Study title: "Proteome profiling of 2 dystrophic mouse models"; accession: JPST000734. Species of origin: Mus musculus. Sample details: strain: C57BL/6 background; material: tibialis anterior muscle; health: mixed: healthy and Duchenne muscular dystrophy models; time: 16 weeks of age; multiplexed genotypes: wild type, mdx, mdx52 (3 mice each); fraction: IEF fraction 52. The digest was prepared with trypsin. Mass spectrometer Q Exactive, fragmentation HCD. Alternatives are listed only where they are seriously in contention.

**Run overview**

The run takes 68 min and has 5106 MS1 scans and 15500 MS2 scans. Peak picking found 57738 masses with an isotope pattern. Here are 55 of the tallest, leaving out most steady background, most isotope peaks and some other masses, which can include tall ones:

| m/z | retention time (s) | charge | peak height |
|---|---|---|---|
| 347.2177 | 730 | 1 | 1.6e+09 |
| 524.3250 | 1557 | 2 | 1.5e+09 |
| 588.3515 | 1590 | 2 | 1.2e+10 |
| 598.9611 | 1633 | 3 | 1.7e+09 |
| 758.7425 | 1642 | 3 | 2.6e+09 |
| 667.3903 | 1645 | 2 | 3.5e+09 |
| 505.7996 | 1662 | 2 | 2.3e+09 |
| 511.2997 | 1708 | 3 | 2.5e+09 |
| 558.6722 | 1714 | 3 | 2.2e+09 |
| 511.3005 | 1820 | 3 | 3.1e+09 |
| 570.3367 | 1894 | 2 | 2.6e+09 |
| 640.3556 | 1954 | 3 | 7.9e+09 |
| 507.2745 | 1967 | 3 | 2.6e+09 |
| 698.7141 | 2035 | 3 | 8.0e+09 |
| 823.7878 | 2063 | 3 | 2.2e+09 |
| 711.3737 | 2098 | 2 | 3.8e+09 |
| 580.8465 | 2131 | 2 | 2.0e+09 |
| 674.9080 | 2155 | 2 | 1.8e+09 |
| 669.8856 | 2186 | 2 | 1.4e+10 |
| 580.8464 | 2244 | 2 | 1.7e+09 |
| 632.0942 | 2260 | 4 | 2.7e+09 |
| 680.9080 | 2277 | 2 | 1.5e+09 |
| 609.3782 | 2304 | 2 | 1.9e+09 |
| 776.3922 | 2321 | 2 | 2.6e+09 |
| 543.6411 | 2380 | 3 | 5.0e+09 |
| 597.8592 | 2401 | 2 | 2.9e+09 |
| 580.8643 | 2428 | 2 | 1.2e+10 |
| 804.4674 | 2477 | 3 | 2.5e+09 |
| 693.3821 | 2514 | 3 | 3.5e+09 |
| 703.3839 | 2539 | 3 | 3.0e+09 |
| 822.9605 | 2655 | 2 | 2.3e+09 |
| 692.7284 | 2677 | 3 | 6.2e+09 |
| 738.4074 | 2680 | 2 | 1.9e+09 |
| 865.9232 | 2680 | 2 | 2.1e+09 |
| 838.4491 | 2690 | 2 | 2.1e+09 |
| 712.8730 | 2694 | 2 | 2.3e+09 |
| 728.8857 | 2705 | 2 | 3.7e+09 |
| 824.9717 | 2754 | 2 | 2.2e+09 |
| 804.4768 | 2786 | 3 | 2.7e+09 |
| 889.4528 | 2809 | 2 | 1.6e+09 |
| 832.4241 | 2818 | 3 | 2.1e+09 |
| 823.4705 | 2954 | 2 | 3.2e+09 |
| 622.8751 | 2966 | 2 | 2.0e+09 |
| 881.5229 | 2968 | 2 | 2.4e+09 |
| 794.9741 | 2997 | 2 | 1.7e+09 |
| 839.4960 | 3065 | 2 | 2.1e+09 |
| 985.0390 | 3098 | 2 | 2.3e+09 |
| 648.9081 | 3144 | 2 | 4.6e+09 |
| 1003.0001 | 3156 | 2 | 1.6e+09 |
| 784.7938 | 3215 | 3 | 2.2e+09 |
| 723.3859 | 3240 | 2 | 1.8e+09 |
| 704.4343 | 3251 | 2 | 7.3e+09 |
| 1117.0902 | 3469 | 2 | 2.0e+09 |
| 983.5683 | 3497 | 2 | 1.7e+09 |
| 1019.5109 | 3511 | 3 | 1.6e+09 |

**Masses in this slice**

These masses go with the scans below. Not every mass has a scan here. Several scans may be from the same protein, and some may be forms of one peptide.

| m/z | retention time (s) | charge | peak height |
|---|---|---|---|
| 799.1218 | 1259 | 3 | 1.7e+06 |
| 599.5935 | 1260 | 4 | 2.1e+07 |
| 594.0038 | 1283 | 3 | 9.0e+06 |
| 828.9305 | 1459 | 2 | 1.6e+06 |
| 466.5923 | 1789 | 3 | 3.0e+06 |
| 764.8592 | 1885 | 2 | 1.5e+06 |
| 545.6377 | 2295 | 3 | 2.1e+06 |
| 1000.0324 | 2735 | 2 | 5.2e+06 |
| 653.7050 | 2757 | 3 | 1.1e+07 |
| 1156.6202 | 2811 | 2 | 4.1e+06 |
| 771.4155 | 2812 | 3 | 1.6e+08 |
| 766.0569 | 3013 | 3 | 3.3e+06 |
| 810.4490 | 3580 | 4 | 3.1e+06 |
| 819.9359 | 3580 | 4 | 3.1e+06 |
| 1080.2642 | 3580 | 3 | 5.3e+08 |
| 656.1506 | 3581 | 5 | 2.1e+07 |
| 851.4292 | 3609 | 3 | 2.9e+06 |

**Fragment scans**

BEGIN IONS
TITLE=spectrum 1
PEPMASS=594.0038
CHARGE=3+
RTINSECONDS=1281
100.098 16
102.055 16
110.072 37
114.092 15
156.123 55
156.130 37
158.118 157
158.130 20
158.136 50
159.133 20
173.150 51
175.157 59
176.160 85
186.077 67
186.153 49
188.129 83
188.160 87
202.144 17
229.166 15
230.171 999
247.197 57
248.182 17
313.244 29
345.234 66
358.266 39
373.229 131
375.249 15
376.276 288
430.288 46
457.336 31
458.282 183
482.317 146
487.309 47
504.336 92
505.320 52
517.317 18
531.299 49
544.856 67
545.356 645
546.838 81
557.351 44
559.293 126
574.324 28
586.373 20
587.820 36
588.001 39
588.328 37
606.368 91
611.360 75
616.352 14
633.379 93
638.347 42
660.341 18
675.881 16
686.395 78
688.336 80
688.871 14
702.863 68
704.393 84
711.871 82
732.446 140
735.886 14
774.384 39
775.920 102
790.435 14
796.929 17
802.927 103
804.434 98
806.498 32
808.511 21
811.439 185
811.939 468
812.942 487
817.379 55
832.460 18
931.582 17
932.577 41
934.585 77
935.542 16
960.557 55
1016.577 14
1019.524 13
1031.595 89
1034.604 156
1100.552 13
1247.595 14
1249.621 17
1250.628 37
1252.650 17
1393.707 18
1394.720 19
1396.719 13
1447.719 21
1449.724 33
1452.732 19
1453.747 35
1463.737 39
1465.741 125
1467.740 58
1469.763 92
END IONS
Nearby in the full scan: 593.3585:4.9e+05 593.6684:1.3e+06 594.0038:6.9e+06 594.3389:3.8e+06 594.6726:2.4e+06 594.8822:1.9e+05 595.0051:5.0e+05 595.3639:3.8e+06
Likeliest peptide: (tmt)-E(me)GEEEK(tmt)TEK(tmt) (90%)
Source protein: Ryanodine receptor 1 (Ryr1, E9PZQ0)
Peak annotations: y1 +K(tmt) at 376.276, y2 +E at 505.320, y3 +T at 606.368, y4 2+ +K(tmt) at 482.317, y5 2+ +E at 546.838, y6 2+ +E at 611.360, y7 2+ +E at 675.881, y8 2+ +G at 704.393, b1 +(tmt)-E(me) at 373.229, b3 +GE at 559.293, b4 +E at 688.336, b5 +E at 817.379, b6 2+ +K(tmt) at 587.820, b7 2+ +T at 638.347, b8 2+ +E at 702.863, y1-H2O at 358.266, y2-H2O at 487.309, a1 at 345.234, a3 at 531.299, a4 at 660.341, parent-H2O 3+ at 588.001, parent-NH3 3+ at 588.328, int EEK(tmt) at 616.352, E immonium at 102.055, cleaved tag at 230.171

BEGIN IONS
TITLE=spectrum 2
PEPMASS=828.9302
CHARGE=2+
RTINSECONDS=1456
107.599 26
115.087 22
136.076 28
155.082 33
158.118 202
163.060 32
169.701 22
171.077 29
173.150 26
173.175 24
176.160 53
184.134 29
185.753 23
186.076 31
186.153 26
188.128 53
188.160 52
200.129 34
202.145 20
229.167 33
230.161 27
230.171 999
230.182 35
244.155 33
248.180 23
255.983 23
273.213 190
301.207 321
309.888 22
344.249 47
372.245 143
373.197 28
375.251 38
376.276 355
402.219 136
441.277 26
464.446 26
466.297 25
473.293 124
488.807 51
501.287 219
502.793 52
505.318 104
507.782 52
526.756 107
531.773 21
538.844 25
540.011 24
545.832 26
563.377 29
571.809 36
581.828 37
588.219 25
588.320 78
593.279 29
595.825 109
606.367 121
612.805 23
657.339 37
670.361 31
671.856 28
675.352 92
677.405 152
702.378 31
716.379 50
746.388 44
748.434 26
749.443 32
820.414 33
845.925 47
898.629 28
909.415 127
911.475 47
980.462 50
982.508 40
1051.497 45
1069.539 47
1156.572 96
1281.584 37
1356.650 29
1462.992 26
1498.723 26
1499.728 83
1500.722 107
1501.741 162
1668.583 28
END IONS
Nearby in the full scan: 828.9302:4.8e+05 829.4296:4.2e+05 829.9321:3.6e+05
Likeliest peptide: (tmt)-AAESSAM(diox)AATEK(tmt) (90%)
Source protein: NADH dehydrogenase [ubiquinone] 1 alpha subcomplex subunit 7 (Ndufa7, Q9Z1P6)
Peak annotations: y1 +K(tmt) at 376.276, y2 +E at 505.318, y3 +T at 606.367, y4 +A at 677.405, y5 +A at 748.434, y6 +M(diox) at 911.475, y7 +A at 982.508, y8 +S at 1069.539, y9 +S at 1156.572, y11 +AE at 1356.650, b1 +(tmt)-A at 301.207, b2 +A at 372.245, b3 +E at 501.287, b4 +S at 588.320, b5 +S at 675.352, b6 +A at 746.388, b7 +M(diox) at 909.415, b8 +A at 980.462, b9 +A at 1051.497, b11 +TE at 1281.584, y8-NH3 2+ at 526.756, b5-H2O at 657.339, a1 at 273.213, a2 at 344.249, a3 at 473.293, parent-NH3 2+ at 820.414, cleaved tag at 230.171

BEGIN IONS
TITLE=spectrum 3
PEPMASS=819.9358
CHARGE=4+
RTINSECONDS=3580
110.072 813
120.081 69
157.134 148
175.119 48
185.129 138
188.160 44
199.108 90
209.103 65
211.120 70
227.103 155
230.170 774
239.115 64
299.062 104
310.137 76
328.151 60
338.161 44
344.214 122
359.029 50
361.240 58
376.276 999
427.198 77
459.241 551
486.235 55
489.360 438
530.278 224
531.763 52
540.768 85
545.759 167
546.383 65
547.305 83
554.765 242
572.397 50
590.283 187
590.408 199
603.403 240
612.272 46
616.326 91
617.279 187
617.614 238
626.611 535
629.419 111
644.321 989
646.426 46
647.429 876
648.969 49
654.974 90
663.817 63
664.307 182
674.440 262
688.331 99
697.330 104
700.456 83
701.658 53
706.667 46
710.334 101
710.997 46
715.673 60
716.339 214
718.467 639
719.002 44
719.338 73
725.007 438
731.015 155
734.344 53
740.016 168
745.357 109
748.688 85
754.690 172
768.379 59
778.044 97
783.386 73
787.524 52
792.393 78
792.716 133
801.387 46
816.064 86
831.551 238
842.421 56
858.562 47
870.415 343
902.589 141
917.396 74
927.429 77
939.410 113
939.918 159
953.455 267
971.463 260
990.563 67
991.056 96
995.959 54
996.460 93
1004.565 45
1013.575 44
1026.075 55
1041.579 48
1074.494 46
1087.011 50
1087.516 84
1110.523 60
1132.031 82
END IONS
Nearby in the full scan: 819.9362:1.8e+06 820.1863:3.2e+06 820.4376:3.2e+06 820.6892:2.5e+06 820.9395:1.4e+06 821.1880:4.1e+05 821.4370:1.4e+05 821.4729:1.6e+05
Likeliest peptide: (tmt)-NDANPETHAFVTSPEIVTALAIAGTLK(tmt) and a calcium ion in place of two protons (+37.947 Da), position not fixed by the fragments (90%)
Source protein: Aconitate hydratase, mitochondrial (Aco2, Q99KI0)
Peak annotations: y1 +K(tmt) at 376.276, y2 +L at 489.360, y3 +T at 590.408, y4 +G at 647.429, y5 +A at 718.467, y6 +I at 831.551, y7 +A at 902.589, y12 2+ at 700.456, b1 +(tmt)-N at 344.214, b2 +D at 459.241, b3 +A at 530.278, b4 +N at 644.321, b6 +PE at 870.415, b7 +T at 971.463, b8 2+ +H at 554.765, b9 2+ +A at 590.283, b10 2+ +F at 663.817, b15 2+ at 939.410, b16 2+ +I at 995.959, y3-H2O at 572.397, y4-H2O at 629.419, b7-H2O at 953.455, b8-H2O 2+ at 545.759, b18-H2O 2+ at 1087.011, a4 at 616.326, a6 at 842.421, int AL-CO at 157.134, int AL at 185.129, int PE-CO at 199.108, int HA at 209.103, int TH-CO at 211.120, int PE at 227.103, int TH at 239.115, int PET at 328.151, H immonium at 110.072, F immonium at 120.081, cleaved tag at 230.170, b15 2+ isotope at 939.918, b16 2+ isotope at 996.460, b18-H2O 2+ isotope at 1087.516

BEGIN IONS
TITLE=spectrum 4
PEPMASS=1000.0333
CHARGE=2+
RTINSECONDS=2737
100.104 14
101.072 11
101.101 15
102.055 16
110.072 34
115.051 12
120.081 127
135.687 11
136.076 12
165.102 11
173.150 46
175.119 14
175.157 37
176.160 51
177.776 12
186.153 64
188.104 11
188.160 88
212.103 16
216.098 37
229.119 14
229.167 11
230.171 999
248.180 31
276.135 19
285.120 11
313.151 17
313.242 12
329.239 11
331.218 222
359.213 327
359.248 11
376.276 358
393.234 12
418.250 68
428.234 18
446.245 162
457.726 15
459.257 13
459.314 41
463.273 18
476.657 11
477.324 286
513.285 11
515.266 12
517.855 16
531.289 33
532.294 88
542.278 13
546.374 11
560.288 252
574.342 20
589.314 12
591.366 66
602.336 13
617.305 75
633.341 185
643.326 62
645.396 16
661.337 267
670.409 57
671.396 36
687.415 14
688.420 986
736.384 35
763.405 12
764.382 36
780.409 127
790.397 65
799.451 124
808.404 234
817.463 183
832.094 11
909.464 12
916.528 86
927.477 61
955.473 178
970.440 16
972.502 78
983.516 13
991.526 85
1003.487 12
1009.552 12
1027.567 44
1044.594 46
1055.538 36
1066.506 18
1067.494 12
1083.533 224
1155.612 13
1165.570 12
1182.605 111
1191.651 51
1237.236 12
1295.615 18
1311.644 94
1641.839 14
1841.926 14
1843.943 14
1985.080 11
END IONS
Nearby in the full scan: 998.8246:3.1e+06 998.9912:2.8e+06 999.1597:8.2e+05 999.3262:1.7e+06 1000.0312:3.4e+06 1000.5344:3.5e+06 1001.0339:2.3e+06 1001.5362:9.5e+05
Likeliest peptide: (tmt)-ESNTFFQVEPNTK(tmt) (99%)
Source protein: Ryanodine receptor 1 (Ryr1, E9PZQ0)
Peak annotations: y1 +K(tmt) at 376.276, y2 +T at 477.324, y3 +N at 591.366, y4 +P at 688.420, y5 +E at 817.463, y6 +V at 916.528, y7 +Q at 1044.594, y8 +F at 1191.651, b1 +(tmt)-E at 359.213, b2 +S at 446.245, b3 +N at 560.288, b4 +T at 661.337, b5 +F at 808.404, b6 +F at 955.473, b7 +Q at 1083.533, b8 +V at 1182.605, b9 +E at 1311.644, y1-NH3 at 359.248, y2-H2O at 459.314, y3-NH3 at 574.342, y4-H2O at 670.409, y4-NH3 at 671.396, y5-H2O at 799.451, y7-NH3 at 1027.567, b2-H2O at 428.234, b3-H2O at 542.278, b4-H2O at 643.326, b5-H2O at 790.397, b7-NH3 at 1066.506, b8-NH3 at 1165.570, a1 at 331.218, a2 at 418.250, a3 at 532.294, a4 at 633.341, a5 at 780.409, a6 at 927.477, a7 at 1055.538, parent-NH3 2+ at 991.526, int NT-CO at 188.104, int PN at 212.103, int NT at 216.098, int VE at 229.119, int FQ at 276.135, int PNT at 313.151, Q immonium at 101.072, E immonium at 102.055, F immonium at 120.081, cleaved tag at 230.171

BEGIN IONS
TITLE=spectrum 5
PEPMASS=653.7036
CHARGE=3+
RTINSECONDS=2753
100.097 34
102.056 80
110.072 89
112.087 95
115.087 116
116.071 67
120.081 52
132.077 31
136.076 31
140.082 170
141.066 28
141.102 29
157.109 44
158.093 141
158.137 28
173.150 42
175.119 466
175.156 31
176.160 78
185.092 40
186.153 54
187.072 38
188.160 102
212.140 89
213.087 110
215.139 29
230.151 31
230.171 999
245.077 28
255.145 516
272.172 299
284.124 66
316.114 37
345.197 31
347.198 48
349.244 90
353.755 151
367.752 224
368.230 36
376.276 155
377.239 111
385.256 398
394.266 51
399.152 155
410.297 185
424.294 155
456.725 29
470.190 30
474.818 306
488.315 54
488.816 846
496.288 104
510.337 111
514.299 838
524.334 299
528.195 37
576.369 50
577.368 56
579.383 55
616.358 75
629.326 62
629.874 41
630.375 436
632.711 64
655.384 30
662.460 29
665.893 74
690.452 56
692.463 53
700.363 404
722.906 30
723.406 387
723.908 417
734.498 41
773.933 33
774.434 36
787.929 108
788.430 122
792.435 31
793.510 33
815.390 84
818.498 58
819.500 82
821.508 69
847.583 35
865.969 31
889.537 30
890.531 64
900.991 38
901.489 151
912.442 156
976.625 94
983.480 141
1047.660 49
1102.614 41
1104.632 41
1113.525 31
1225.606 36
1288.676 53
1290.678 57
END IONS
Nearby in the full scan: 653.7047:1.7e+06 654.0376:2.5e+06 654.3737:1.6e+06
Likeliest peptide: (tmt)-FK(tmt)LEAPDADELPR (99%)
Source protein: Aconitate hydratase, mitochondrial (Aco2, Q99KI0)
Peak annotations: y1 +R at 175.119, y2 +P at 272.172, y3 +L at 385.256, y4 +E at 514.299, y5 +D at 629.326, y6 +A at 700.363, y7 +D at 815.390, y8 +P at 912.442, y8 2+ at 456.725, y9 +A at 983.480, y11 +LE at 1225.606, b1 +(tmt)-F at 377.239, b2 +K(tmt) at 734.498, b2 2+ at 367.752, b3 +L at 847.583, b3 2+ at 424.294, b4 +E at 976.625, b4 2+ at 488.816, b5 +A at 1047.660, b5 2+ at 524.334, b7 2+ +PD at 630.375, b8 2+ +A at 665.893, b9 2+ +D at 723.406, b10 2+ +E at 787.929, y1-H2O at 157.109, y1-NH3 at 158.093, y2-NH3 at 255.145, y3-NH3 at 368.230, y4-H2O at 496.288, a1 at 349.244, int PD-CO at 185.092, int DA at 187.072, int PD at 213.087, int DE at 245.077, int APD at 284.124, int ADE at 316.114, int PDAD at 399.152, int PDADE at 528.195, E immonium at 102.056, R-NH3 immonium at 112.087, F immonium at 120.081, cleaved tag at 230.171, b9 2+ isotope at 723.908, b10 2+ isotope at 788.430

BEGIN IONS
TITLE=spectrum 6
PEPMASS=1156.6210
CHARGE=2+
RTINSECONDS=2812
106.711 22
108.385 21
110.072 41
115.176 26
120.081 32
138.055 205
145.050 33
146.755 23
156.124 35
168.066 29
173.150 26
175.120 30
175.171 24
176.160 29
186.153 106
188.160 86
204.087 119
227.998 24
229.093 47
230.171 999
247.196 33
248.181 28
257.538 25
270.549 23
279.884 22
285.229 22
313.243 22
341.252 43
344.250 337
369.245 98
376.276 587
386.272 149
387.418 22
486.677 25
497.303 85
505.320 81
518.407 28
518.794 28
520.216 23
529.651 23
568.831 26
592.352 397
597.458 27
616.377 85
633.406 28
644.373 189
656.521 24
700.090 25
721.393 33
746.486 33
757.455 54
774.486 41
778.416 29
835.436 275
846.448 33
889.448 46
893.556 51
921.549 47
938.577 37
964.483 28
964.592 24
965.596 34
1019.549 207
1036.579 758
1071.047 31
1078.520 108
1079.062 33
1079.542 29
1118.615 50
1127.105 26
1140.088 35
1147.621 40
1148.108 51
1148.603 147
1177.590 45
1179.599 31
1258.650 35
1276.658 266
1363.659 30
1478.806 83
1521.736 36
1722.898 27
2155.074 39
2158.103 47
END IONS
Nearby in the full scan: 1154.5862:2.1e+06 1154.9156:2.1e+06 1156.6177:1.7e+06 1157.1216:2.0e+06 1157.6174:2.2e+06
Likeliest peptide: (tmt)-RQFIFDVVNEGGESEK(tmt) (99%)
Source protein: Ryanodine receptor 1 (Ryr1, E9PZQ0)
Peak annotations: y1 +K(tmt) at 376.276, y2 +E at 505.320, y3 +S at 592.352, y4 +E at 721.393, y5 +G at 778.416, y6 +G at 835.436, y7 +E at 964.483, y8 +N at 1078.520, y9 +V at 1177.590, y10 +V at 1276.658, b1 +(tmt)-R at 386.272, b4 +QFI at 774.486, b5 +F at 921.549, b6 +D at 1036.579, y10-H2O at 1258.650, y12-NH3 at 1521.736, b2-NH3 at 497.303, b3-NH3 at 644.373, b4-NH3 at 757.455, b6-NH3 at 1019.549, b7-NH3 at 1118.615, a3 at 633.406, a4 at 746.486, a5 at 893.556, parent-H2O 2+ at 1147.621, parent-NH3 2+ at 1148.108, F immonium at 120.081, cleaved tag at 230.171

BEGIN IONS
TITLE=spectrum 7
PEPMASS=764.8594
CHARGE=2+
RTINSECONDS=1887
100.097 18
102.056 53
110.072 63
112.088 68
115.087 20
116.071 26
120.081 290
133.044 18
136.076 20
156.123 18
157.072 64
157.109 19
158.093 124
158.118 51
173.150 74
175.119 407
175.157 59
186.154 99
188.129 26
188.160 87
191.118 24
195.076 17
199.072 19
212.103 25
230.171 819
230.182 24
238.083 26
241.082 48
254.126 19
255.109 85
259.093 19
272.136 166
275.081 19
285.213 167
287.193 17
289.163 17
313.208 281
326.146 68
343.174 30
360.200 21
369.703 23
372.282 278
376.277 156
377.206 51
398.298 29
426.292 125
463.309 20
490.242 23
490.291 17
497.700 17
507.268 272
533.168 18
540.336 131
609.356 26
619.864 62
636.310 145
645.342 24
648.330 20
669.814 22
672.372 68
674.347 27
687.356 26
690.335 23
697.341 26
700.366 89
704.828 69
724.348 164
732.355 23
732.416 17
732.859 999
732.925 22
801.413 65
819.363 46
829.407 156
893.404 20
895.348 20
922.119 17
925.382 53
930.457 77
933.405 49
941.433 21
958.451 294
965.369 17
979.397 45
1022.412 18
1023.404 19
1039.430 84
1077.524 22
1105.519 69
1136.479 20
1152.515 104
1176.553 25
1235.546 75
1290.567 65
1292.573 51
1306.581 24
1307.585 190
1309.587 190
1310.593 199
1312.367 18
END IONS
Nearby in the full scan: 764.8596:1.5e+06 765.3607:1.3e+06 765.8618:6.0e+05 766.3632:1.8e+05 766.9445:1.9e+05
Likeliest peptide: (tmt)-M(ox)INC(cam)EEFANR (99%)
Source protein: Ryanodine receptor 1 (Ryr1, E9PZQ0)
Peak annotations: y1 +R at 175.119, y2 +N at 289.163, y3 +A at 360.200, y4 +F at 507.268, y5 +E at 636.310, y7 +C(cam)E at 925.382, y8 +N at 1039.430, y9 +I at 1152.515, b1 +(tmt)-M(ox) at 377.206, b2 +I at 490.291, b5 +NC(cam)E at 893.404, y1-H2O at 157.109, y1-NH3 at 158.093, y2-NH3 at 272.136, y3-NH3 at 343.174, y4-NH3 at 490.242, b2-CH4SO at 426.292, b3-CH4SO at 540.336, b4-CH4SO at 700.366, b5-CH4SO at 829.407, b6-CH4SO at 958.451, b7-CH4SO at 1105.519, b8-CH4SO at 1176.553, parent-CH4SO 2+ at 732.859, int NC(cam)EE at 533.168, E immonium at 102.056, R-NH3 immonium at 112.088, F immonium at 120.081, C(cam) immonium at 133.044, cleaved tag at 230.171

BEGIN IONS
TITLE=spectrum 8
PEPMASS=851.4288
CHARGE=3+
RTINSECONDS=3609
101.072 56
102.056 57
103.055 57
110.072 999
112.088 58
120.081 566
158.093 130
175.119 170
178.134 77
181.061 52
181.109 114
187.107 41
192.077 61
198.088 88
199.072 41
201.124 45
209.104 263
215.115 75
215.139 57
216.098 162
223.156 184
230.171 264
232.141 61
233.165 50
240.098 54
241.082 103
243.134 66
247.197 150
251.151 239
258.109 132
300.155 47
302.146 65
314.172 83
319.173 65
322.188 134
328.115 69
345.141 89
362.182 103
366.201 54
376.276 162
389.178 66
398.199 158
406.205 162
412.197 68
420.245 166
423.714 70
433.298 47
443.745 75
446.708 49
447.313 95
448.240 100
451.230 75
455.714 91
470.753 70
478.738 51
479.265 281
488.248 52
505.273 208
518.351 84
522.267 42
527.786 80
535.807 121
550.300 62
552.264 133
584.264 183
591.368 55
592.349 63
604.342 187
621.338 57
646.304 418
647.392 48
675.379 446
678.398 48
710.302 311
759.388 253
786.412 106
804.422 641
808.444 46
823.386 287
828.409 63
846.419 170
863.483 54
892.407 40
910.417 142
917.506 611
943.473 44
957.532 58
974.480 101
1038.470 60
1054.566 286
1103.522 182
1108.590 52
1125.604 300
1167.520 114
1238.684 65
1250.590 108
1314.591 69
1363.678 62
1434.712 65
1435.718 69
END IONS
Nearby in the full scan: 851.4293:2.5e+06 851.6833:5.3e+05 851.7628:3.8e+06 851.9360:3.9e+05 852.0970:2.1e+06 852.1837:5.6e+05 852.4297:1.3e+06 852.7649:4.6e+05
Likeliest peptide: (tmt)-W(diox)M(ox)DISQEFIAHLEAVVSSGR (90%)
Source protein: Ryanodine receptor 1 (Ryr1, E9PZQ0)
Peak annotations: y1 +R at 175.119, y2 +G at 232.141, y3 +S at 319.173, y4 +S at 406.205, y5 +V at 505.273, y6 +V at 604.342, y7 +A at 675.379, y8 +E at 804.422, y9 +L at 917.506, y10 +H at 1054.566, y10 2+ at 527.786, y11 +A at 1125.604, y12 +I at 1238.684, b1 +(tmt)-W(diox) at 448.240, b3 +M(ox)D at 710.302, b4 +I at 823.386, b5 +S at 910.417, b6 +Q at 1038.470, b7 +E at 1167.520, b8 +F at 1314.591, y1-NH3 at 158.093, y2-NH3 at 215.115, y3-NH3 at 302.146, y4-NH3 at 389.178, y5-NH3 at 488.248, y8-H2O at 786.412, b3-CH4SO at 646.304, b4-CH4SO at 759.388, b5-CH4SO at 846.419, b5-H2O at 892.407, b6-CH4SO at 974.480, b7-CH4SO at 1103.522, b8-CH4SO at 1250.590, b9-CH4SO at 1363.678, b10-CH4SO at 1434.712, a1 at 420.245, int AH-CO at 181.109, int VS at 187.107, int SQ-H2O at 198.088, int IS at 201.124, int AH at 209.104, int LE-CO at 215.139, int SQ at 216.098, int HL-CO at 223.156, int QE-H2O at 240.098, int LE at 243.134, int HL at 251.151, int QE at 258.109, int EAV at 300.155, int LEA at 314.172, int IAH at 322.188, int SQE at 345.141, int AHLE at 451.230, Q immonium at 101.072, E immonium at 102.056, H immonium at 110.072, R-NH3 immonium at 112.088, F immonium at 120.081, cleaved tag at 230.171, b10-CH4SO isotope at 1435.718

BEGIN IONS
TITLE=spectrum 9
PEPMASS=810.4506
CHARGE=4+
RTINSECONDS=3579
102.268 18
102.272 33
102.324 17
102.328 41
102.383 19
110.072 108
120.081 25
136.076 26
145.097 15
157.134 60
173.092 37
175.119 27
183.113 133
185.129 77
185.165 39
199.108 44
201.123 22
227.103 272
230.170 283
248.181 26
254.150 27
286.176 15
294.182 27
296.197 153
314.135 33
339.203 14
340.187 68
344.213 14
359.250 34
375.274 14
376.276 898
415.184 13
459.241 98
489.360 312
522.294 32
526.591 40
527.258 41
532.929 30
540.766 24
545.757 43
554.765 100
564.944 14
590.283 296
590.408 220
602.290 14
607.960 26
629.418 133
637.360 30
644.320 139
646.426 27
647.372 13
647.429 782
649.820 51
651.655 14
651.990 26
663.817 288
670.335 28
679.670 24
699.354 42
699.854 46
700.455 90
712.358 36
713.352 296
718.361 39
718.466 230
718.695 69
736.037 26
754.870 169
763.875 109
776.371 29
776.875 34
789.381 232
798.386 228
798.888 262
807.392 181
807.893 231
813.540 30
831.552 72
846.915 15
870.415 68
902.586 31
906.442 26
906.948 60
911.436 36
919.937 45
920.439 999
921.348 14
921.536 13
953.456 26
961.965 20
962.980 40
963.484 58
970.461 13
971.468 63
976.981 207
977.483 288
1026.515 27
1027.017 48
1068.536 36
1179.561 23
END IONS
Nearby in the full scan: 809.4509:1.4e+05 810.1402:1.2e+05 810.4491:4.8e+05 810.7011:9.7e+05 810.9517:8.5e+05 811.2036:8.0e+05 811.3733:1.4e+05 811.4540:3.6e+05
Compared with scan 3, the neutral mass is about 37.94 Da lighter. The peaks in common include that scan's y1, y2, y3, y4, y5, y6, y7 and y12 2+. Moved by the same mass, divided by the ion's charge: scan 3's b15 2+ to 920.439, b16 2+ to 976.981.
Likeliest peptide: (tmt)-NDANPETHAFVTSPEIVTALAIAGTLK(tmt) (99%)
Source protein: Aconitate hydratase, mitochondrial (Aco2, Q99KI0)
Peak annotations: y1 +K(tmt) at 376.276, y2 +L at 489.360, y3 +T at 590.408, y4 +G at 647.429, y5 +A at 718.466, y6 +I at 831.552, y7 +A at 902.586, y12 2+ at 700.455, b1 +(tmt)-N at 344.213, b2 +D at 459.241, b4 +AN at 644.320, b6 +PE at 870.415, b7 +T at 971.468, b8 2+ +H at 554.765, b9 +A at 1179.561, b9 2+ at 590.283, b10 2+ +F at 663.817, b11 2+ +V at 713.352, b12 2+ +T at 763.875, b13 2+ +S at 807.392, b15 2+ +PE at 920.439, b16 2+ +I at 976.981, b17 2+ +V at 1026.515, y1-NH3 at 359.250, y4-H2O at 629.418, y6-H2O at 813.540, b7-H2O at 953.456, b8-H2O 2+ at 545.757, b12-H2O 2+ at 754.870, b13-H2O 2+ at 798.386, b14-H2O 2+ at 846.915, b15-H2O 2+ at 911.436, b18-NH3 2+ at 1068.536, int TA-CO at 145.097, int AL-CO at 157.134, int TA at 173.092, int VT-H2O at 183.113, int AL at 185.129, int PE-CO at 199.108, int VT at 201.123, int PE at 227.103, int TAL at 286.176, int SPE at 314.135, int PEI at 340.187, int TSPE at 415.184, H immonium at 110.072, F immonium at 120.081, cleaved tag at 230.170, b13-H2O 2+ isotope at 798.888, b13 2+ isotope at 807.893, b16 2+ isotope at 977.483, b17 2+ isotope at 1027.017

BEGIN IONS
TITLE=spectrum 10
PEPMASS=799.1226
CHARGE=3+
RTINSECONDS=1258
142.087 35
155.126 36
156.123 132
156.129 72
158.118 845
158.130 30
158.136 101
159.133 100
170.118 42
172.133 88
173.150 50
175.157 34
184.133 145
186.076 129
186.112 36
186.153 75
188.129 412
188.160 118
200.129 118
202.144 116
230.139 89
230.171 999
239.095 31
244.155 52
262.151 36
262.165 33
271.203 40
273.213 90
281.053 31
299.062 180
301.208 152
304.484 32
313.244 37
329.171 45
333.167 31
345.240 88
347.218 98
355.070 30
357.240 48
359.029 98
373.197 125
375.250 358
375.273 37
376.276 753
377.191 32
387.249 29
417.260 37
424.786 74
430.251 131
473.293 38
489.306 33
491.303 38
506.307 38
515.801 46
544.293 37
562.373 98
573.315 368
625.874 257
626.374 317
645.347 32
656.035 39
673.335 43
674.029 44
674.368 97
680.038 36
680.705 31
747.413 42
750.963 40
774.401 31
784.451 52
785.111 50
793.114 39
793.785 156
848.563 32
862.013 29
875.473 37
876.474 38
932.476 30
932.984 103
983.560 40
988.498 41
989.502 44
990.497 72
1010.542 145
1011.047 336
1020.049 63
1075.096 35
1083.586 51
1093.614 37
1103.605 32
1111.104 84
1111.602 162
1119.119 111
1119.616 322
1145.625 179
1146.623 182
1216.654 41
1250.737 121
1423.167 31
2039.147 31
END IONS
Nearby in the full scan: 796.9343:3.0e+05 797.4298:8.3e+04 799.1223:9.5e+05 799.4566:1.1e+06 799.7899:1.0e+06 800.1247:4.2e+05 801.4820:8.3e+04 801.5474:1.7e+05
Likeliest peptide: (tmt)-AENEK(tmt)DATTEK(tmt)N(deam)K(tmt) (99%)
Source protein: Ryanodine receptor 1 (Ryr1, E9PZQ0)
Peak annotations: y1 +K(tmt) at 376.276, y2 +N(deam) at 491.303, y3 +K(tmt) at 848.563, y3 2+ at 424.786, y4 2+ +E at 489.306, y7 +ATT at 1250.737, y7 2+ at 625.874, y9 2+ +K(tmt)D at 862.013, y11 2+ +NE at 983.560, b1 +(tmt)-A at 301.208, b2 +E at 430.251, b3 +N at 544.293, b4 +E at 673.335, b5 2+ +K(tmt) at 515.801, b6 +D at 1145.625, b6 2+ at 573.315, b7 +A at 1216.654, b10 2+ +TTE at 774.401, b12 2+ +K(tmt)N(deam) at 1010.542, y2-H2O at 473.293, a1 at 273.213, parent-H2O 3+ at 793.114, cleaved tag at 230.171, y7 2+ isotope at 626.374, b12 2+ isotope at 1011.047, b6 isotope at 1146.623

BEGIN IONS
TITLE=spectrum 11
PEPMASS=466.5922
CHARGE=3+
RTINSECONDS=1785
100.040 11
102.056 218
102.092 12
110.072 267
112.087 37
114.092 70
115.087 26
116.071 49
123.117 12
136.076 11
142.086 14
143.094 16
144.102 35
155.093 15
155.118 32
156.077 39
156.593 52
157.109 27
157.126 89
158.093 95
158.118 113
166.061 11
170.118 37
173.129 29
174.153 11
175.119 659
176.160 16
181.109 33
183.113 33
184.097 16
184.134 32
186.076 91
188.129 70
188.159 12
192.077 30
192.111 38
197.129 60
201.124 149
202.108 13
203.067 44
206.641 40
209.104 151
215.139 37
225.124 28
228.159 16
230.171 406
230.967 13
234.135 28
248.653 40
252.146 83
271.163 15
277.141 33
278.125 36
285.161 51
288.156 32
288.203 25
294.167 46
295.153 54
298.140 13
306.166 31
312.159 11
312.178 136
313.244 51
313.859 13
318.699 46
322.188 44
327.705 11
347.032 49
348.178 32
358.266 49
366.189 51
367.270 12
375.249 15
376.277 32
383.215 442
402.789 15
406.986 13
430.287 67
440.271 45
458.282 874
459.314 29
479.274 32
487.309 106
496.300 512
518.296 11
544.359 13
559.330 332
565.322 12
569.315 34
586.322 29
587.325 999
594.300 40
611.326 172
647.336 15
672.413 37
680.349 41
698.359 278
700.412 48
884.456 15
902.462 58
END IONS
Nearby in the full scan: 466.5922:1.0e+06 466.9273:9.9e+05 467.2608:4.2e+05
Likeliest peptide: (tmt)-K(succ)ELSDIAHR (90%)
Source protein: Fructose-bisphosphate aldolase A (Aldoa, P05064)
Peak annotations: y1 +R at 175.119, y2 +H at 312.178, y2 2+ at 156.593, y3 +A at 383.215, y3 2+ at 192.111, y4 +I at 496.300, y4 2+ at 248.653, y5 +D at 611.326, y5 2+ at 306.166, y6 +S at 698.359, b1 +(tmt)-K(succ) at 458.282, b2 +E at 587.325, b2 2+ at 294.167, b3 +L at 700.412, b5 +SD at 902.462, y1-H2O at 157.109, y1-NH3 at 158.093, y2-NH3 at 295.153, y3-NH3 at 366.189, y4-NH3 at 479.274, y5-NH3 at 594.300, y6-H2O at 680.349, b2-H2O at 569.315, b2-H2O 2+ at 285.161, b5-H2O at 884.456, a1 at 430.287, a2 at 559.330, a3 at 672.413, int LS-CO at 173.129, int AH-CO at 181.109, int LS-H2O at 183.113, int LS at 201.124, int SD at 203.067, int AH at 209.104, int IAH at 322.188, E immonium at 102.056, H immonium at 110.072, R-NH3 immonium at 112.087, cleaved tag at 230.171

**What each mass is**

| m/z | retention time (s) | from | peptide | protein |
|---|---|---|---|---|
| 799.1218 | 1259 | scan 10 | (tmt)-AENEK(tmt)DATTEK(tmt)N(deam)K(tmt) | Ryr1 |
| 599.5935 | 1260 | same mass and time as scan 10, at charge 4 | (tmt)-AENEK(tmt)DATTEK(tmt)N(deam)K(tmt) | Ryr1 |
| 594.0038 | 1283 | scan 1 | (tmt)-E(me)GEEEK(tmt)TEK(tmt) | Ryr1 |
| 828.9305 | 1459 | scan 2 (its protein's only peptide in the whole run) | (tmt)-AAESSAM(diox)AATEK(tmt) | Ndufa7 (rests on one peptide) |
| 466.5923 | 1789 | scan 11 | (tmt)-K(succ)ELSDIAHR | Aldoa |
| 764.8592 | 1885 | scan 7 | (tmt)-M(ox)INC(cam)EEFANR | Ryr1 |
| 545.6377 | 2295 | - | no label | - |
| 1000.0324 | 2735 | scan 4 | (tmt)-ESNTFFQVEPNTK(tmt) | Ryr1 |
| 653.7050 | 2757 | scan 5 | (tmt)-FK(tmt)LEAPDADELPR | Aco2 |
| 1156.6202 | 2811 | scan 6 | (tmt)-RQFIFDVVNEGGESEK(tmt) | Ryr1 |
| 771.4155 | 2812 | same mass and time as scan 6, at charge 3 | (tmt)-RQFIFDVVNEGGESEK(tmt) | Ryr1 |
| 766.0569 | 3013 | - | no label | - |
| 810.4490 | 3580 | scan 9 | (tmt)-NDANPETHAFVTSPEIVTALAIAGTLK(tmt) | Aco2 |
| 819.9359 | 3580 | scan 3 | (tmt)-NDANPETHAFVTSPEIVTALAIAGTLK(tmt) with a calcium ion in place of two protons (+37.947 Da) (unlocalised) | Aco2 |
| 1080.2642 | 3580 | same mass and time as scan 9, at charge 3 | (tmt)-NDANPETHAFVTSPEIVTALAIAGTLK(tmt) | Aco2 |
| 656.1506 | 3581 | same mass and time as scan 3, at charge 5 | (tmt)-NDANPETHAFVTSPEIVTALAIAGTLK(tmt) + a calcium ion in place of two protons (+37.947 Da) (site open) | Aco2 |
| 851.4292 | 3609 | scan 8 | (tmt)-W(diox)M(ox)DISQEFIAHLEAVVSSGR | Ryr1 |

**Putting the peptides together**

- Scans 1, 4, 6, 7, 8 and 10: 6 peptides of Ryanodine receptor 1 (Ryr1, E9PZQ0). These scans cover residues 1374-1386, 1536-1548, 2829-2837, 2967-2986, 4125-4134 and 4218-4233 of its 5035 residues.
- Scans 3, 5 and 9: 2 peptides of Aconitate hydratase, mitochondrial (Aco2, Q99KI0). These scans cover residues 480-506 and 522-534 of its 780 residues.